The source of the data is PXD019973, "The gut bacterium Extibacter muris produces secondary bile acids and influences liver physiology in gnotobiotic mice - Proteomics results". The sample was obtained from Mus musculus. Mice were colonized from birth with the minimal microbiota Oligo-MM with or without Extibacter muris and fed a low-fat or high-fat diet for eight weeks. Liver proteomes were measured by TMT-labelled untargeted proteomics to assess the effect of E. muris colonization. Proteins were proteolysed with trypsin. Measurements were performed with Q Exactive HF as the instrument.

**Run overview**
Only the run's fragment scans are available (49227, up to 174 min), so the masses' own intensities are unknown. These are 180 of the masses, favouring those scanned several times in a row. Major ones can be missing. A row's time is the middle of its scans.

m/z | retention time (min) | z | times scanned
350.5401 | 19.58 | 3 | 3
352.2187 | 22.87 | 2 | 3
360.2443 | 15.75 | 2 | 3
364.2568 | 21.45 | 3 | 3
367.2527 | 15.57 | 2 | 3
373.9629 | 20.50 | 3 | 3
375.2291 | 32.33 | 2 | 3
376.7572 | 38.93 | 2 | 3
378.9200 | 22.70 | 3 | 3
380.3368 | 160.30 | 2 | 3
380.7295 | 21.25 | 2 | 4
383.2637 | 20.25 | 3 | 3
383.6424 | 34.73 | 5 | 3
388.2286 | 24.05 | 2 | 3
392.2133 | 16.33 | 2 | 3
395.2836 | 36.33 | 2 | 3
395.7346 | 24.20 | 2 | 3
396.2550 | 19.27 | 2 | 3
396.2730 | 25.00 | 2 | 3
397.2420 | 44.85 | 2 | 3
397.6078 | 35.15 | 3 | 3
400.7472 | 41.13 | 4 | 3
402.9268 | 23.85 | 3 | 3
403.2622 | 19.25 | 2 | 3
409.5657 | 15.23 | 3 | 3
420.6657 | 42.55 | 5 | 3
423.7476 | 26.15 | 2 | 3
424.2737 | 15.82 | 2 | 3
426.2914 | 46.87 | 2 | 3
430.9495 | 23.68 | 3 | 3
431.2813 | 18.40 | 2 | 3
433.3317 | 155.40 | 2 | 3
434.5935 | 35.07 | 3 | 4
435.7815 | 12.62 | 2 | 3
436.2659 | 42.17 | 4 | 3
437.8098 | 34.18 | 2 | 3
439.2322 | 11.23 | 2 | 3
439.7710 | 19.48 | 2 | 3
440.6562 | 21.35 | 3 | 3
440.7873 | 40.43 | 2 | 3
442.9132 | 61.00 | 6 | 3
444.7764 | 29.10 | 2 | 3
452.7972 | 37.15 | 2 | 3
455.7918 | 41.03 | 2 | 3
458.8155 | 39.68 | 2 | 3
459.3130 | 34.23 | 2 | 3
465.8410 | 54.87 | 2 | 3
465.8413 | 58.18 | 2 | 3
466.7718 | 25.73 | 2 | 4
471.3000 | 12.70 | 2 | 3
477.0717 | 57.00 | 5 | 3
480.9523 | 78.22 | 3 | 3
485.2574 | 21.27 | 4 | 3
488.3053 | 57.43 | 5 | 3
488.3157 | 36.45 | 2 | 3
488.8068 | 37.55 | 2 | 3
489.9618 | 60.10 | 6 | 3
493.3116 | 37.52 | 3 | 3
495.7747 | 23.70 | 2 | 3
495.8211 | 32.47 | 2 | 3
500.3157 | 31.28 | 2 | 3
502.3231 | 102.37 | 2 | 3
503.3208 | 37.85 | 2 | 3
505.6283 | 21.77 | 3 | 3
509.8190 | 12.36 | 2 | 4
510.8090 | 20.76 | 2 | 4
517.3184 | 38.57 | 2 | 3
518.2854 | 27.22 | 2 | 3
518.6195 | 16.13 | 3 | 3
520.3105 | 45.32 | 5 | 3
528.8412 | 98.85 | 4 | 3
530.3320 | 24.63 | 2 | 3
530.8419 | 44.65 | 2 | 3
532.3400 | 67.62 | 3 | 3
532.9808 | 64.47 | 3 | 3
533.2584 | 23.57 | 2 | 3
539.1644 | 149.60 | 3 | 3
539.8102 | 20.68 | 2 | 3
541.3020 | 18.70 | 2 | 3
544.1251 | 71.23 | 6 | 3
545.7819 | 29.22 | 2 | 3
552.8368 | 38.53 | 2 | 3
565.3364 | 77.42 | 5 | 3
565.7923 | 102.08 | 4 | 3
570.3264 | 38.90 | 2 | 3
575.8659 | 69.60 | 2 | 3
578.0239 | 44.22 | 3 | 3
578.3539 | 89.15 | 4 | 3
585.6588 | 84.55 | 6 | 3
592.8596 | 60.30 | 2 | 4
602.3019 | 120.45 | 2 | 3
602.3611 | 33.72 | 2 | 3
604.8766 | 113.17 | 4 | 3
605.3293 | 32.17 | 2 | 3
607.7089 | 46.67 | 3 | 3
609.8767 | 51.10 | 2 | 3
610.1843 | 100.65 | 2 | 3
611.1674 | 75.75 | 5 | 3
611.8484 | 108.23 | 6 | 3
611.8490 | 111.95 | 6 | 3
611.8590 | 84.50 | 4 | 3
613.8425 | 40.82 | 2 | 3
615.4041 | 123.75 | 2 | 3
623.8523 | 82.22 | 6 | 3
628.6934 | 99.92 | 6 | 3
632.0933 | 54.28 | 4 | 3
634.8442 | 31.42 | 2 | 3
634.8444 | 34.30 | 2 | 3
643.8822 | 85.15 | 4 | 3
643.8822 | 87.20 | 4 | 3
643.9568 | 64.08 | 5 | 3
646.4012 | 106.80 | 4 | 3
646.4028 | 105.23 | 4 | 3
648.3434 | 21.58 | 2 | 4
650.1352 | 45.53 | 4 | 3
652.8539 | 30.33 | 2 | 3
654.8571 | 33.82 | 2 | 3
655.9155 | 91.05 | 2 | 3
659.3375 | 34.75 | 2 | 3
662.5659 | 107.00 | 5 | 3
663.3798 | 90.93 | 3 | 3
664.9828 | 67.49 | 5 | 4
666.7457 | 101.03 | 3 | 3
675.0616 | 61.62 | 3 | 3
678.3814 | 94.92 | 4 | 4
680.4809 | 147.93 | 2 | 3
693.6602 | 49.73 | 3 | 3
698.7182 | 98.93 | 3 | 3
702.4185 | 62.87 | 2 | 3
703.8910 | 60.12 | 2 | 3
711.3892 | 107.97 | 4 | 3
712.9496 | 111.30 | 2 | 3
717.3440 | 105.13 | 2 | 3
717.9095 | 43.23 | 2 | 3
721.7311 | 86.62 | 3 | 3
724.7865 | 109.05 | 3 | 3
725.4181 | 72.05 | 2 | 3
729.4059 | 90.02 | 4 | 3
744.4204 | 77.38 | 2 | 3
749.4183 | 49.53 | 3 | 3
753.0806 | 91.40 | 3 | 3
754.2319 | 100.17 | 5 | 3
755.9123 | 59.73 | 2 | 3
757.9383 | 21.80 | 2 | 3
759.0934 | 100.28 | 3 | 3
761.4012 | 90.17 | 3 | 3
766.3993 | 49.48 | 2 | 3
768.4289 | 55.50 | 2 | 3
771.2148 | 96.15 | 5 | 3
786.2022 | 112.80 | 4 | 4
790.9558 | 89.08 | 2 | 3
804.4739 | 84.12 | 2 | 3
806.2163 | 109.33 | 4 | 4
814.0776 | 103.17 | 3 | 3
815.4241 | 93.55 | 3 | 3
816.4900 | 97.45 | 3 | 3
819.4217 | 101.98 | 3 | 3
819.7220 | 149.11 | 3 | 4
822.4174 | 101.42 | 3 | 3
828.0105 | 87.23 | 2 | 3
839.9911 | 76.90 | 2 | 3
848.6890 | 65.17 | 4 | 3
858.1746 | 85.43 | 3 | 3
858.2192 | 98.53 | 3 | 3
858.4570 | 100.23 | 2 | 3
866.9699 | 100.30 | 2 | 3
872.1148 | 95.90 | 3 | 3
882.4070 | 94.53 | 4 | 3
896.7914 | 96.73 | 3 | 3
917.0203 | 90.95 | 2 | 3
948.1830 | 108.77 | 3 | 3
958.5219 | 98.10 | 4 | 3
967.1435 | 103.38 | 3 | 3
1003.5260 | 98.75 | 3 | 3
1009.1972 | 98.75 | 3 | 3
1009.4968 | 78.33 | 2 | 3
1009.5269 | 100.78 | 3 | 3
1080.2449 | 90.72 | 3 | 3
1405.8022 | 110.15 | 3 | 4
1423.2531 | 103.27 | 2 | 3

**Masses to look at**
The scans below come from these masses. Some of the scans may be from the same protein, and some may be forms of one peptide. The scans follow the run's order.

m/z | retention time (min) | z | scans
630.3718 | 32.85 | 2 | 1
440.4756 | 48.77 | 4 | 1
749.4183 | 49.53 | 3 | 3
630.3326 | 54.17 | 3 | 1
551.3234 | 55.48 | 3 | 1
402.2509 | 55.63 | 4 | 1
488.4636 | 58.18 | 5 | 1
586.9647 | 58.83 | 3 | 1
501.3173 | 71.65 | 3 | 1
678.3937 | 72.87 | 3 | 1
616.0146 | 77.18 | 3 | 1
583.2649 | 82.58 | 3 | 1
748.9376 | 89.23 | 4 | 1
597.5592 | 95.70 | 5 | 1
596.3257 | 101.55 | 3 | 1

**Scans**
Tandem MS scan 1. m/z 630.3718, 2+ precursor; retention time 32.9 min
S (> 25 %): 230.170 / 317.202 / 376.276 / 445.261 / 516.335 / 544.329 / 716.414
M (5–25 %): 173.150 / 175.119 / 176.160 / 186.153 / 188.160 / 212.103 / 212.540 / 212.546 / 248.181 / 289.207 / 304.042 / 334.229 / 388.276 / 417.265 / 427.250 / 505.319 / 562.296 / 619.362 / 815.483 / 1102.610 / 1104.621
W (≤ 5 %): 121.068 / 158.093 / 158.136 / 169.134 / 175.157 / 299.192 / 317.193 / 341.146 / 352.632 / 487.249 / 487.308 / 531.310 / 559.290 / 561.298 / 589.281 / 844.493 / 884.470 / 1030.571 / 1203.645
Suggested sequence: (+229.16)-SQVPNEK(+229.16)
Confidence: near certain
Protein: ADP-ribose pyrophosphatase, mitochondrial (Nudt9, Q8BVU5)
Ions assigned:
212.10,int. PN
230.17,intact tag
289.21,a1
317.20,b1
341.15,int. PNE
376.28,y1
417.27,a2
427.25,b2-H2O
445.26,b2
487.31,y2-H2O
505.32,y2
516.34,a3
544.33,b3
619.36,y3
716.41,y4
815.48,y5
884.47,b6

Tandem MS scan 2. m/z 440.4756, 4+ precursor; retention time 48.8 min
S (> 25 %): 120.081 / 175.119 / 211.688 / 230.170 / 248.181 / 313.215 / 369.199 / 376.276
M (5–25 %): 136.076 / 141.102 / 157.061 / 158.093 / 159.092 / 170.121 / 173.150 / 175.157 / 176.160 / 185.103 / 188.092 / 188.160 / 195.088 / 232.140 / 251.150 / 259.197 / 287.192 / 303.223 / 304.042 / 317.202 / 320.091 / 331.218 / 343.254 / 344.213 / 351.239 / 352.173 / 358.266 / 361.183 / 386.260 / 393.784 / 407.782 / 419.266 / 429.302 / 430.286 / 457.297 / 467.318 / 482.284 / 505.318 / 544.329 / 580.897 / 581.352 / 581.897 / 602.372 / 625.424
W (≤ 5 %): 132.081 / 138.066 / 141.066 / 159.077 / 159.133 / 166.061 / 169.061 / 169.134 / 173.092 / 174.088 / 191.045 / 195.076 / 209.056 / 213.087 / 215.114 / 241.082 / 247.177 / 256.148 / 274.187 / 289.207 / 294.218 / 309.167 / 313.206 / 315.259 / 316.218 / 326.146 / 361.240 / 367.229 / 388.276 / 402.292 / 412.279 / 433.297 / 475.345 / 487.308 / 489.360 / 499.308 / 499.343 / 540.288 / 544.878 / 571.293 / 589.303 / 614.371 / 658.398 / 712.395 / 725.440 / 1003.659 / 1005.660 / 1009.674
Suggested sequence: (+229.16)-NSAEETWMVIHGR
Confidence: near certain
Protein: Cytochrome b5 type B (Cyb5b, Q9CQX2)
Ions assigned:
158.09,y1-NH3
159.09,immonium W
175.12,y1
185.10,y3^2+
215.11,y2-NH3
230.17,intact tag
232.14,y2
316.22,a1
344.21,b1
352.17,y3-NH3
369.20,y3
482.28,y4
581.35,y5
712.40,y6

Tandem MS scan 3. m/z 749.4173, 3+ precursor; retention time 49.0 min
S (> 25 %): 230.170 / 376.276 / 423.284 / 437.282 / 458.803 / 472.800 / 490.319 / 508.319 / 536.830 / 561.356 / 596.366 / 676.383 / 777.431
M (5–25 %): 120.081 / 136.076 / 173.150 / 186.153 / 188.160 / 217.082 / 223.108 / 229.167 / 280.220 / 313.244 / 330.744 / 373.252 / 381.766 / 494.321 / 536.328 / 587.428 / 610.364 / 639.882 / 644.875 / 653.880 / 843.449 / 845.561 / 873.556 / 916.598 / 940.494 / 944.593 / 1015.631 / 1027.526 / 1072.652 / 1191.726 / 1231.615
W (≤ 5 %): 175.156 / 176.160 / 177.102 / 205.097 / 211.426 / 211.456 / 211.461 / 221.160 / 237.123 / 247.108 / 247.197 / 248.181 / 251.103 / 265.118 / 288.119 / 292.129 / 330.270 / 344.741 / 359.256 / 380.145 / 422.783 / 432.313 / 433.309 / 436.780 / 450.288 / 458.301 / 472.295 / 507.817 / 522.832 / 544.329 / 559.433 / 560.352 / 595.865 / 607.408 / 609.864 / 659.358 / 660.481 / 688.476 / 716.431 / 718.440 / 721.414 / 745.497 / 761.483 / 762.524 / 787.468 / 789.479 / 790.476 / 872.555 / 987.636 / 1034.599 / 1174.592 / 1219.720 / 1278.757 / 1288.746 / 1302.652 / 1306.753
Suggested sequence: (+229.16)-K(+229.16)TGQAAGFSYTDANK(+229.16)
Confidence: near certain
Protein: Cytochrome c, somatic (Cycs, P62897)
Ions assigned:
120.08,immonium F
136.08,immonium Y
177.10,int. GF-CO
205.10,int. GF
217.08,int. TD
223.11,int. SY-CO
230.17,intact tag
237.12,int. YT-CO
247.11,int. YT-H2O
251.10,int. SY
265.12,int. YT
288.12,int. TDA
292.13,int. GFS
344.74,b2^2+
373.25,b3^2+
376.28,y1
380.15,int. YTD
437.28,b4^2+
472.80,b5^2+
490.32,y2
508.32,b6^2+
536.83,b7^2+
544.33,y3-NH3
559.43,a1
561.36,y3
587.43,b1
610.36,b8^2+
644.88,b9-H2O^2+
653.88,b9^2+
659.36,y4-NH3
660.48,a2
676.38,y4
688.48,b2
745.50,b3
777.43,y5
843.45,b12^2+
845.56,a4
873.56,b4
916.60,a5
940.49,y6
944.59,b5
987.64,a6
1015.63,b6
1027.53,y7
1072.65,b7
1174.59,y8
1191.73,a8
1219.72,b8
1231.62,y9
1278.76,a9
1288.75,b9-H2O
1302.65,y10
1306.75,b9

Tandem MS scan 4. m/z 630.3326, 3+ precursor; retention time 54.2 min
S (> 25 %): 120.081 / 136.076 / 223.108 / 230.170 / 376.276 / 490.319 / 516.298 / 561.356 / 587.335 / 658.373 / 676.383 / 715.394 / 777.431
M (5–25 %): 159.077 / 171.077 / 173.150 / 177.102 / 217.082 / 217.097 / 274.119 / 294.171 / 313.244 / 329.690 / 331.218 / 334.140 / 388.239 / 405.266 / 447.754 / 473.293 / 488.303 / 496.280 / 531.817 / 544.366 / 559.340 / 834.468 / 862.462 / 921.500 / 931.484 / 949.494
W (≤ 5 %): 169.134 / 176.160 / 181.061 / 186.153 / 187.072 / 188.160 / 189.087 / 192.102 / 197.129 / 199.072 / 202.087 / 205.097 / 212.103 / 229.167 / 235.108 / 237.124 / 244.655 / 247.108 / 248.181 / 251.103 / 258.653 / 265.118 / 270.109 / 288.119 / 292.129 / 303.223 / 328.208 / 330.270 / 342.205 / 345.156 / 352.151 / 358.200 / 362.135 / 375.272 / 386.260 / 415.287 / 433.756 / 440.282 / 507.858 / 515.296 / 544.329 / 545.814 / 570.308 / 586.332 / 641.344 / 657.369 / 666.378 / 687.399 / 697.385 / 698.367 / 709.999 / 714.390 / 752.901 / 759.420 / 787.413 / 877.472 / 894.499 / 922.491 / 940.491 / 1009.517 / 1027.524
Compared with scan 3, this peptide measures about 357.25 Da lighter. The peaks in common include that scan's y1, y2, y3, y4, y5, y6 and y7. Shifted by that mass: that scan's b2 to 331.22 (b1 here), b3 to 388.24 (b2 here), b4 to 516.30 (b3 here), b5 to 587.34 (b4 here), b6 to 658.37 (b5 here).
Suggested sequence: (+229.16)-TGQAAGFSYTDANK(+229.16)
Confidence: near certain
Protein: Cytochrome c, somatic (Cycs, P62897)
Ions assigned:
120.08,immonium F
136.08,immonium Y
159.08,int. DA-CO
177.10,int. GF-CO
187.07,int. DA
189.09,int. TD-CO
199.07,int. TD-H2O
205.10,int. GF
217.08,int. TD
217.10,int. FS-H2O
223.11,int. SY-CO
230.17,intact tag
235.11,int. FS
237.12,int. YT-CO
247.11,int. YT-H2O
251.10,int. SY
265.12,int. YT
270.11,int. TDA-H2O
274.12,int. GFS-H2O
288.12,int. TDA
292.13,int. GFS
303.22,a1
329.69,y4-H2O^2+
331.22,b1
334.14,int. SYT-H2O
352.15,int. SYT
376.28,y1
388.24,b2
473.29,y2-NH3
488.30,a3
490.32,y2
516.30,b3
544.33,y3-NH3
559.34,a4
561.36,y3
570.31,b4-NH3
587.34,b4
641.34,b5-NH3
658.37,b5
676.38,y4
687.40,a6
697.39,b6-H2O
698.37,b6-NH3
715.39,b6
759.42,y5-H2O
777.43,y5
834.47,a7
862.46,b7
921.50,a8
922.49,y6-H2O
931.48,b8-H2O
940.49,y6
949.49,b8
1009.52,y7-H2O
1027.52,y7

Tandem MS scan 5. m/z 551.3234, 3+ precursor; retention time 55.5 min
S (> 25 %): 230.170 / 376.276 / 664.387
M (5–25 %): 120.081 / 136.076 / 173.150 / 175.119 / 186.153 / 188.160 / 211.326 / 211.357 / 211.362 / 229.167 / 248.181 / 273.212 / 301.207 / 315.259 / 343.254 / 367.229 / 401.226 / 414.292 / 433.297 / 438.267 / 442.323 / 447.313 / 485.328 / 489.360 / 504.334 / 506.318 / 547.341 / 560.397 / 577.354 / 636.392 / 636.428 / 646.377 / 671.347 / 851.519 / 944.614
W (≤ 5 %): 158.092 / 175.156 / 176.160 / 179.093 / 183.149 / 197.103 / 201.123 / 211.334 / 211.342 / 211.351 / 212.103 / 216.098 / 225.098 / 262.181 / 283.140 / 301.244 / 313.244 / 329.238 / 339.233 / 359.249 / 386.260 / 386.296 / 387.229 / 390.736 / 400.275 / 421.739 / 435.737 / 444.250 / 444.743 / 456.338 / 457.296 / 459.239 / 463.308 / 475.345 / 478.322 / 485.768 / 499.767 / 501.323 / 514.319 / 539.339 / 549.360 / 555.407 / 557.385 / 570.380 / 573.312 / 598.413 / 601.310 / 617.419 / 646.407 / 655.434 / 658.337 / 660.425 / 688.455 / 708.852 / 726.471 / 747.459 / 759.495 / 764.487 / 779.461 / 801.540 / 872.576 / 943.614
Suggested sequence: (+229.16)-LYASHSQFIK(+229.16)
Confidence: near certain
Protein: ADP-ribose pyrophosphatase, mitochondrial (Nudt9, Q8BVU5)
Ions assigned:
120.08,immonium F
136.08,immonium Y
230.17,intact tag
315.26,a1
343.25,b1
359.25,y1-NH3
376.28,y1
401.23,b5^2+
435.74,b6-H2O^2+
444.74,b6^2+
478.32,a2
489.36,y2
499.77,b7-H2O^2+
506.32,b2
549.36,a3
577.35,b3
636.39,a4
636.43,y3
646.38,b4-H2O
664.39,b4
747.46,y4-NH3
764.49,y4
851.52,y5

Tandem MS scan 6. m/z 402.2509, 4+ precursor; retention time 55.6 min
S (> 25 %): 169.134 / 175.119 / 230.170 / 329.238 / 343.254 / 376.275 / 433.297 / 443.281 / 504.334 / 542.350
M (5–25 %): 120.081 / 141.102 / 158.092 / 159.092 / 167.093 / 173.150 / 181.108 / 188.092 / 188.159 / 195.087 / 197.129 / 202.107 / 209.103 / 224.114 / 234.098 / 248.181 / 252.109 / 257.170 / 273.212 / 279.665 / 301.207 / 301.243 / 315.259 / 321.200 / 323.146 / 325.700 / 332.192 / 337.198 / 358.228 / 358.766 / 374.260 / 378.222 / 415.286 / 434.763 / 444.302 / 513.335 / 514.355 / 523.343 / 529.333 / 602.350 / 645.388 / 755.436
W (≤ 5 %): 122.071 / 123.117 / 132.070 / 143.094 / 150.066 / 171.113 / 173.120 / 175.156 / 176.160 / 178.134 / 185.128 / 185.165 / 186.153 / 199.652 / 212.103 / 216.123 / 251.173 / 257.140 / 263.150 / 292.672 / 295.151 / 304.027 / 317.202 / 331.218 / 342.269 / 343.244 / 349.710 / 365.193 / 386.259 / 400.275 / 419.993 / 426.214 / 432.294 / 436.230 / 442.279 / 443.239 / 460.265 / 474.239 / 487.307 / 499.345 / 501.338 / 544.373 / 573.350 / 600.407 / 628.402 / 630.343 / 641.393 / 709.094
Suggested sequence: (+229.16)-VNVPVIGGHAGK(+229.16)
Confidence: near certain
Protein: Malate dehydrogenase, mitochondrial (Mdh2, P08249)
Ions assigned:
167.09,int. GH-CO
169.13,int. VP-CO
171.11,int. IG
181.11,int. HA-CO
195.09,int. GH
197.13,int. VP
209.10,int. HA
230.17,intact tag
252.11,int. GGH
301.24,a1
321.20,y4^2+
323.15,int. GGHA
329.24,b1
349.71,y5^2+
365.19,int. IGGH
376.28,y1
378.22,y6^2+
415.29,a2
433.30,y2
434.76,y7^2+
443.28,b2
487.31,y3-NH3
504.33,y3
514.36,a3
542.35,b3
641.39,y4
755.44,y6

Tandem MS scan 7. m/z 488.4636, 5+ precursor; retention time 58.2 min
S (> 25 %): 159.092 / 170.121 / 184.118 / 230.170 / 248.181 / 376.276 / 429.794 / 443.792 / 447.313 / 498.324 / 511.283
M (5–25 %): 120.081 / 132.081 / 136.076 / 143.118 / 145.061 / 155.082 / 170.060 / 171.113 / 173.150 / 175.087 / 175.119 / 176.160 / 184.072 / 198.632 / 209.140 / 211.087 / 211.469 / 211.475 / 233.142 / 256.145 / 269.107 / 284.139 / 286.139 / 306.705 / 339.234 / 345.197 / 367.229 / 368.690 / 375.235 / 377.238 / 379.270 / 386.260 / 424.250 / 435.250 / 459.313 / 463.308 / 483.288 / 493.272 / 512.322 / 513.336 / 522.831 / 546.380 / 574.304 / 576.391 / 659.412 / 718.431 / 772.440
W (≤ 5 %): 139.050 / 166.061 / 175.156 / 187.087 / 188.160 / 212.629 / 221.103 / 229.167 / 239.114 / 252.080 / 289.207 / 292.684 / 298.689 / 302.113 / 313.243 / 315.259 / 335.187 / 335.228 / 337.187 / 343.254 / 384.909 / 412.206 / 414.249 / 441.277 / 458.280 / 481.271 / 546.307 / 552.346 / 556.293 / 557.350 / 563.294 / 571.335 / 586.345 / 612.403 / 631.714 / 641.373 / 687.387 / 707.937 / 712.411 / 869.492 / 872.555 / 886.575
Suggested sequence: (+229.16)-HGSWGSGLNM(+15.99)HTK(+229.16)PWIR
Confidence: very likely
Protein: S-methylmethionine--homocysteine S-methyltransferase BHMT2 (Bhmt2, Q91WS4)
Ions assigned:
159.09,immonium W
175.12,y1
184.12,b1^2+
212.63,b2^2+
230.17,intact tag
256.15,b3^2+
339.23,a1
367.23,b1
368.69,b5-H2O^2+
412.21,b6-H2O^2+
424.25,b2
483.29,a3
493.27,b3-H2O
511.28,b3
571.34,y4

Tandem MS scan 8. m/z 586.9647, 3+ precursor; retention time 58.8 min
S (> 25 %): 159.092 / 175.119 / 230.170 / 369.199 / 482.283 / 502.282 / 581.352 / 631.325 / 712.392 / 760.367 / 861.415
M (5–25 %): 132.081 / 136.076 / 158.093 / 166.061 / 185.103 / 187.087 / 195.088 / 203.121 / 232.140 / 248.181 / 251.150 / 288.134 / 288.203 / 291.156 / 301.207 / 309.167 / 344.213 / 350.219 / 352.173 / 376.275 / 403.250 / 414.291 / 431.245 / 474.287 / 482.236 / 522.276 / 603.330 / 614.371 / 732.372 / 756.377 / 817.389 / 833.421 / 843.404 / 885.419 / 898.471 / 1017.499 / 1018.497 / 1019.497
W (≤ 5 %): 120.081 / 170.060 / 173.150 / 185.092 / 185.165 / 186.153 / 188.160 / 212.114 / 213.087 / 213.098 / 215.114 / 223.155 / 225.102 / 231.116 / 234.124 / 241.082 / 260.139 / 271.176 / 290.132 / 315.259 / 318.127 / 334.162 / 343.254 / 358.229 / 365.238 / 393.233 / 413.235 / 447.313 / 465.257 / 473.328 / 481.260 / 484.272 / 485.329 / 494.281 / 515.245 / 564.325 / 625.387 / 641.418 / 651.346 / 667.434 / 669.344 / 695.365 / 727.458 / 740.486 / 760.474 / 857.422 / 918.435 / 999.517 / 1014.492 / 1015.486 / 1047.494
Same neutral mass as scan 2, in a different charge state, but 10 min later. Shared peaks include that scan's b1, y1, y2, y3, y3^2+, y4, y5 and y6.
Suggested sequence: (+229.16)-NSAEETWMVIHGR
Confidence: near certain
Protein: Cytochrome b5 type B (Cyb5b, Q9CQX2)
Ions assigned:
158.09,y1-NH3
159.09,immonium W
175.12,y1
185.10,y3^2+
195.09,int. HG
203.12,int. MV-CO
215.11,y2-NH3
223.16,int. IH-CO
230.17,intact tag
231.12,int. MV
232.14,y2
251.15,int. IH
260.14,int. TW-CO
288.13,int. TW
290.13,int. WM-CO
318.13,int. WM
344.21,b1
350.22,int. VIH
352.17,y3-NH3
369.20,y3
403.25,a2
413.24,b2-H2O
431.25,b2
465.26,y4-NH3
474.29,a3
481.26,int. MVIH
482.28,y4
484.27,b3-H2O
502.28,b3
564.33,y5-NH3
581.35,y5
603.33,a4
631.33,b4
695.37,y6-NH3
712.39,y6
732.37,a5
760.37,b5
833.42,a6
843.40,b6-H2O
861.42,b6
898.47,y7
999.52,y8
1019.50,a7
1047.49,b7

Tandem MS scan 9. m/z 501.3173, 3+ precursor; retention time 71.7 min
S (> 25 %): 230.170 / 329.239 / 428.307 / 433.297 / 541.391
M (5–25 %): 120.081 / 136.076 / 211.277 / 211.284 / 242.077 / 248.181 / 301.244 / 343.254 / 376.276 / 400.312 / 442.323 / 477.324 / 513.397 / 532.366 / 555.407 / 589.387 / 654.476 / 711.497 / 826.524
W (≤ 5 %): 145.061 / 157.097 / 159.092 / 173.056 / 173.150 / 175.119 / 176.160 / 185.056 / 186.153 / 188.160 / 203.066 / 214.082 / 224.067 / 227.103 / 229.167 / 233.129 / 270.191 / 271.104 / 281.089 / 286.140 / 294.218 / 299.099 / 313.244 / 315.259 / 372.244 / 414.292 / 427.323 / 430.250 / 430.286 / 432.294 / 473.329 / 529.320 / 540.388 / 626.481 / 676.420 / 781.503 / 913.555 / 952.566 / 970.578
Suggested sequence: (+229.16)-VVLIGDSGVGK(+229.16)
Confidence: likely
Other possibilities: (+229.16)-VLVLGDSGVGK(+229.16), long shot
The evidence is split between these peptides.
Protein: Ras-related protein Rab-11B (Rab11b, P46638) (or a close relative), if the peptide is right
Ions assigned, assuming the first:
145.06,int. SG
157.10,int. GV
173.06,int. GD
185.06,int. DS-H2O
203.07,int. DS
230.17,intact tag
286.14,int. IGD
301.24,a1
329.24,b1
376.28,y1
400.31,a2
428.31,b2
433.30,y2
513.40,a3
532.37,y3
541.39,b3
589.39,y4
626.48,a4
654.48,b4
676.42,y5
711.50,b5
826.52,b6
913.56,b7
952.57,b8-H2O
970.58,b8

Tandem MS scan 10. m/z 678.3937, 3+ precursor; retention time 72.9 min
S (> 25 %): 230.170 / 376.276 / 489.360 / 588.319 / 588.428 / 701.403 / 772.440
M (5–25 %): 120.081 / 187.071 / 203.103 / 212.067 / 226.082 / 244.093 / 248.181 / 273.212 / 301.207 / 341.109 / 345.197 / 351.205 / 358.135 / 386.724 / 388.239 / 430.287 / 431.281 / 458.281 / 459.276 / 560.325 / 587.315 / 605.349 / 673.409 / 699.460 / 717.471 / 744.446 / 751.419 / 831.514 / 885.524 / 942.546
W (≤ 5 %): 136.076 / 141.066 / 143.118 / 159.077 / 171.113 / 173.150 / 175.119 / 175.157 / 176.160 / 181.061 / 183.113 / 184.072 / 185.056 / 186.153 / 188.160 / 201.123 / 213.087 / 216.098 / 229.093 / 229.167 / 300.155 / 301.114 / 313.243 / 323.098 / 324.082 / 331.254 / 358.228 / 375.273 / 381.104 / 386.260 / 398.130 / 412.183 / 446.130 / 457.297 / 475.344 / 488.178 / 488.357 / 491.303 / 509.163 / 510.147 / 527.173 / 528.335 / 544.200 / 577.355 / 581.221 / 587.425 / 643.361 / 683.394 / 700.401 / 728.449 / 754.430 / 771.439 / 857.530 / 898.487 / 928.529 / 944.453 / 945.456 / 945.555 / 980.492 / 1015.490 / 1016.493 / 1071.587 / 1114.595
Suggested sequence: none found

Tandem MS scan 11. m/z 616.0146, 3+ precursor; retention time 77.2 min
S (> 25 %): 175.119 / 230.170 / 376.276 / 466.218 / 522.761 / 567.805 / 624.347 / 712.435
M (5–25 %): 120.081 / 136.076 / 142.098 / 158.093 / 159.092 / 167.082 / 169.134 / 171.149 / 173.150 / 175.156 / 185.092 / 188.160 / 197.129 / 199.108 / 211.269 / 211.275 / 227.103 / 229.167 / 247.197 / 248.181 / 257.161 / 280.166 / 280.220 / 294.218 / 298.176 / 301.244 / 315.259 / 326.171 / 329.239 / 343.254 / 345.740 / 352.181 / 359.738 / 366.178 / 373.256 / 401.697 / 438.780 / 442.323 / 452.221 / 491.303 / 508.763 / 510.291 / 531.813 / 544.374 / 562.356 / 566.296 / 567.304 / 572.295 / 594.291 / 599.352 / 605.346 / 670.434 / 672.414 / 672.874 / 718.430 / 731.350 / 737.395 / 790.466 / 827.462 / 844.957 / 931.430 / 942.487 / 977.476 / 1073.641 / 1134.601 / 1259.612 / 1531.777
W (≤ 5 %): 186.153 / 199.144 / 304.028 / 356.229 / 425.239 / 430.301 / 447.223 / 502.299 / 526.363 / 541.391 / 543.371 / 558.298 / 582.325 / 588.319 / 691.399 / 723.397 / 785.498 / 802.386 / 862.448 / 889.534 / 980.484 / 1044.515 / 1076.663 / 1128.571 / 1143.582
Suggested sequence: (+229.16)-K(+229.16)MWDDLPEVVR
Confidence: near certain
Protein: D-beta-hydroxybutyrate dehydrogenase, mitochondrial (Bdh1, Q80XN0)
Ions assigned:
158.09,y1-NH3
159.09,immonium W
175.12,y1
230.17,intact tag
257.16,y2-NH3
294.22,b1^2+
326.17,int. DLP
356.23,y3-NH3
359.74,b2^2+
373.26,y3
425.24,int. PEVV
502.30,y4
510.29,b4^2+
567.81,b5^2+
582.33,y5-NH3
599.35,y5
624.35,b6^2+
672.87,b7^2+
712.44,y6
737.40,b8^2+
827.46,y7
942.49,y8
1128.57,y9
1134.60,b5
1259.61,y10

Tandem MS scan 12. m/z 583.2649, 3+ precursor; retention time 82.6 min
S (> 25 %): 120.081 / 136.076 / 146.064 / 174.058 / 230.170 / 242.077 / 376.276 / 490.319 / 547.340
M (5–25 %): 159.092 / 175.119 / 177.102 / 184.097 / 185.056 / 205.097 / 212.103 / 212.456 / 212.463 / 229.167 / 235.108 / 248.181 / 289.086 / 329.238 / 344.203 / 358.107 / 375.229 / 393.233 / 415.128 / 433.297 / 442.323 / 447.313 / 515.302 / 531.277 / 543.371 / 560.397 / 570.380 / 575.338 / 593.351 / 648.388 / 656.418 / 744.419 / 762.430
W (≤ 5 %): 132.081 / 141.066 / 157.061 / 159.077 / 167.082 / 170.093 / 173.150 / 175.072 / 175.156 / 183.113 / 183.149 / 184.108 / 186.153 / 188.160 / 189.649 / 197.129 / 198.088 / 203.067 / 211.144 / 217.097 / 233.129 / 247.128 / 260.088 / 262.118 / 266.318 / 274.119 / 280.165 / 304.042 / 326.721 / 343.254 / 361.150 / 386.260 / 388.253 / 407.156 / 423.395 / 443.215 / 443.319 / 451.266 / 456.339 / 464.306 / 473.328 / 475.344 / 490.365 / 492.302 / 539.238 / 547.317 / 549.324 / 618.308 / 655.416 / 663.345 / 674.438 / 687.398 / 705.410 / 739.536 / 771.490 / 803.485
Suggested sequence: (+42.01)-MDSGFGSDFGGTGGGK(+229.16)
Confidence: near certain
Protein: Mitochondrial import inner membrane translocase subunit Tim13 (Timm13, P62075)
Ions assigned:
120.08,immonium F
146.06,a1
174.06,b1
230.17,intact tag
242.08,int. DSG-H2O
260.09,int. DSG
262.12,int. GFG
289.09,b2
344.20,y6-H2O^2+
358.11,b3-H2O
376.28,y1
407.16,int. DSGF
415.13,b4-H2O
433.30,y2
490.32,y3
547.34,y4
648.39,y5
687.40,y6-H2O
705.41,y6
744.42,y7-H2O
762.43,y7

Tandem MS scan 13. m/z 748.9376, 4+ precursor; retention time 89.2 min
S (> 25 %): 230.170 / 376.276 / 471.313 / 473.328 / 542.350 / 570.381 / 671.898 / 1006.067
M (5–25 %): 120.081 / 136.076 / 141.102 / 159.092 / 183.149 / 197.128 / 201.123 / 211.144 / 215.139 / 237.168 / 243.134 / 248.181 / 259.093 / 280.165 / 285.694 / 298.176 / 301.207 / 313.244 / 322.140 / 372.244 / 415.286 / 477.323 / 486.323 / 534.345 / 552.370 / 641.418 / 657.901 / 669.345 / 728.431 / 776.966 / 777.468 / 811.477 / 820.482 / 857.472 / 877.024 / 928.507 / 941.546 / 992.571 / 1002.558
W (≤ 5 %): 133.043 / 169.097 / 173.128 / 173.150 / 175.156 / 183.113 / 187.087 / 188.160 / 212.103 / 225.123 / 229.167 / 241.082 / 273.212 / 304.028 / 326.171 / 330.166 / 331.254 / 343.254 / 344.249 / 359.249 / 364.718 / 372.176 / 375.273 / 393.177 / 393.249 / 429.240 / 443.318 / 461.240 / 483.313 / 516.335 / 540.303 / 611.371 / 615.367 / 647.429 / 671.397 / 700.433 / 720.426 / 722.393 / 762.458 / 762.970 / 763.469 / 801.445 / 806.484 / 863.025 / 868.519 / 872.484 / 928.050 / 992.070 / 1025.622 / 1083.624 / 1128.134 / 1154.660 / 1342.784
Suggested sequence: (+229.16)-AAVAWEAGK(+229.16)PLSIEEIEVAPPK(+229.16)
Confidence: near certain
Protein: Alcohol dehydrogenase class-3 (Adh5, P28474)
Ions assigned:
141.10,int. AP-CO
159.09,immonium W
169.10,int. AP
173.13,int. LS-CO
183.11,int. LS-H2O
183.15,int. PL-CO
201.12,int. LS
211.14,int. PL
215.14,int. IE-CO
225.12,int. IE-H2O
230.17,intact tag
237.17,y2^2+
241.08,int. EE-H2O
243.13,int. IE
259.09,int. EE
273.21,a1
280.17,int. PLS-H2O
285.69,y3^2+
298.18,int. PLS
301.21,b1
330.17,int. SIE
344.25,a2
359.25,y1-NH3
372.18,int. IEE
372.24,b2
376.28,y1
415.29,int. GK(+229.16)
443.32,a3
471.31,b3
473.33,y2
486.32,int. AGK(+229.16)
540.30,int. PLSIE
542.35,b4
552.37,y3-H2O
570.38,y3
615.37,int. EAGK(+229.16)
641.42,y4
669.35,int. PLSIEE
671.90,b9^2+
700.43,a5
720.43,b10^2+
728.43,b5
776.97,b11^2+
777.47,b11^2+ isotope
811.48,b12-H2O^2+
820.48,b12^2+
857.47,b6
877.02,b13^2+
928.51,b7
941.55,b14^2+
1006.07,b15^2+
1342.78,b9

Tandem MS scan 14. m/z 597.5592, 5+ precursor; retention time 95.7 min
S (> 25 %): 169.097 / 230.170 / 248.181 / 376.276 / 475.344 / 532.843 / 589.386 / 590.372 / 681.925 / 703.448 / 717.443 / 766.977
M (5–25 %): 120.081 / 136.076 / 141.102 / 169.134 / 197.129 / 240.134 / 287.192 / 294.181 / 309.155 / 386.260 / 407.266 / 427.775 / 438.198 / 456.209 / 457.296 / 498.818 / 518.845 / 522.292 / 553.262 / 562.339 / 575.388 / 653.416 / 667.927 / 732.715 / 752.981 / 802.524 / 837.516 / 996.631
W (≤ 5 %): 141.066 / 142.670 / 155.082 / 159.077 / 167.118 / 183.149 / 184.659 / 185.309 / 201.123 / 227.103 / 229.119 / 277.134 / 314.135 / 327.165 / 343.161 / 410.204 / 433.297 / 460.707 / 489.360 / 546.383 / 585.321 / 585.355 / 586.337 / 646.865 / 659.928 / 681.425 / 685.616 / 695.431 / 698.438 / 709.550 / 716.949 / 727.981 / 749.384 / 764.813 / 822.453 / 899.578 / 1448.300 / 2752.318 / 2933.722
Suggested sequence: (+229.16)-GVAGALRPLLQGAVPAASEPPVLDVK(+229.16)
Confidence: near certain
Protein: Cytochrome b-c1 complex subunit Rieske, mitochondrial (Uqcrfs1, Q9CR68)
Ions assigned:
141.07,int. AS-H2O
141.10,int. PA-CO
159.08,int. AS
169.10,int. PA
169.13,int. VP-CO
197.13,int. VP
201.12,int. LD-CO
227.10,int. EP
229.12,int. LD
230.17,intact tag
240.13,int. PAA
287.19,b1
294.18,int. PPV
314.14,int. SEP
327.17,int. PAAS
376.28,y1
386.26,b2
407.27,int. PPVL
427.78,b7^2+
456.21,int. PAASE
457.30,b3
475.34,y2
498.82,y7^2+
522.29,int. PPVLD
532.84,b9^2+
553.26,int. PAASEP
585.36,b5
589.39,b10^2+
590.37,y3
653.42,b11^2+
681.93,b12^2+
698.44,b6
717.44,b13^2+
766.98,b14^2+
802.52,y5
837.52,b7-NH3
899.58,y6
996.63,y7

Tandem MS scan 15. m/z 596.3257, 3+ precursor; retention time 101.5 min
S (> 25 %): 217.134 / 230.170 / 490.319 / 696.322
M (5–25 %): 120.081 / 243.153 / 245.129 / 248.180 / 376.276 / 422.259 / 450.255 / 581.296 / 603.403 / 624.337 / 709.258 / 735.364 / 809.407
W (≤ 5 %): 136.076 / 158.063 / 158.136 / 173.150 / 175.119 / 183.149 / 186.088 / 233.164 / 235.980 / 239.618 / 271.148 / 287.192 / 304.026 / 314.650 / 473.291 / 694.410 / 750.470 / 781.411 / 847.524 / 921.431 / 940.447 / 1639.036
Suggested sequence: (+229.16)-GYMDLMPFINK(+229.16)
Confidence: near certain
Protein: Thioredoxin-like protein 1 (Txnl1, Q8CDN6)
Ions assigned:
120.08,immonium F
136.08,immonium Y
217.13,int. PF-CO
230.17,intact tag
245.13,int. PF
287.19,b1
376.28,y1
422.26,a2
450.26,b2
473.29,y2-NH3
490.32,y2
581.30,b3
603.40,y3
696.32,b4
750.47,y4
781.41,a5
809.41,b5
847.52,y5
940.45,b6

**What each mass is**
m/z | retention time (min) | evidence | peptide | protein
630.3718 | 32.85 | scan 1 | (+229.16)-SQVPNEK(+229.16) | Nudt9
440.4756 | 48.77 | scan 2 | (+229.16)-NSAEETWMVIHGR | Cyb5b
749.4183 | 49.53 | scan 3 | (+229.16)-K(+229.16)TGQAAGFSYTDANK(+229.16) | Cycs
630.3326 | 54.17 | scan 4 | (+229.16)-TGQAAGFSYTDANK(+229.16) | Cycs
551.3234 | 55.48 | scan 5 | (+229.16)-LYASHSQFIK(+229.16) | Nudt9
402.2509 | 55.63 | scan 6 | (+229.16)-VNVPVIGGHAGK(+229.16) | Mdh2
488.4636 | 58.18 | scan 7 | (+229.16)-HGSWGSGLNM(+15.99)HTK(+229.16)PWIR | Bhmt2
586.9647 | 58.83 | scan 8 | (+229.16)-NSAEETWMVIHGR | Cyb5b
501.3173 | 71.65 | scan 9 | (+229.16)-VVLIGDSGVGK(+229.16) (uncertain) | Rab11b (or a close relative), if the peptide is right
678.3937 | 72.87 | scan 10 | not assigned | -
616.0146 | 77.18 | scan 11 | (+229.16)-K(+229.16)MWDDLPEVVR | Bdh1
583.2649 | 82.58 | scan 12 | (+42.01)-MDSGFGSDFGGTGGGK(+229.16) | Timm13
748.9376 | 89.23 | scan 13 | (+229.16)-AAVAWEAGK(+229.16)PLSIEEIEVAPPK(+229.16) | Adh5
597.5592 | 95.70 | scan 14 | (+229.16)-GVAGALRPLLQGAVPAASEPPVLDVK(+229.16) | Uqcrfs1
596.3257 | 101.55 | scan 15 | (+229.16)-GYMDLMPFINK(+229.16) | Txnl1

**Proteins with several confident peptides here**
- Scans 1 and 5: 2 peptides of ADP-ribose pyrophosphatase, mitochondrial (Nudt9, Q8BVU5). These scans cover residues 78-84 and 320-329 of its 350 residues.
- Scans 3 and 4: 2 peptides of Cytochrome c, somatic (Cycs, P62897). These scans cover residues 40-54 of its 105 residues.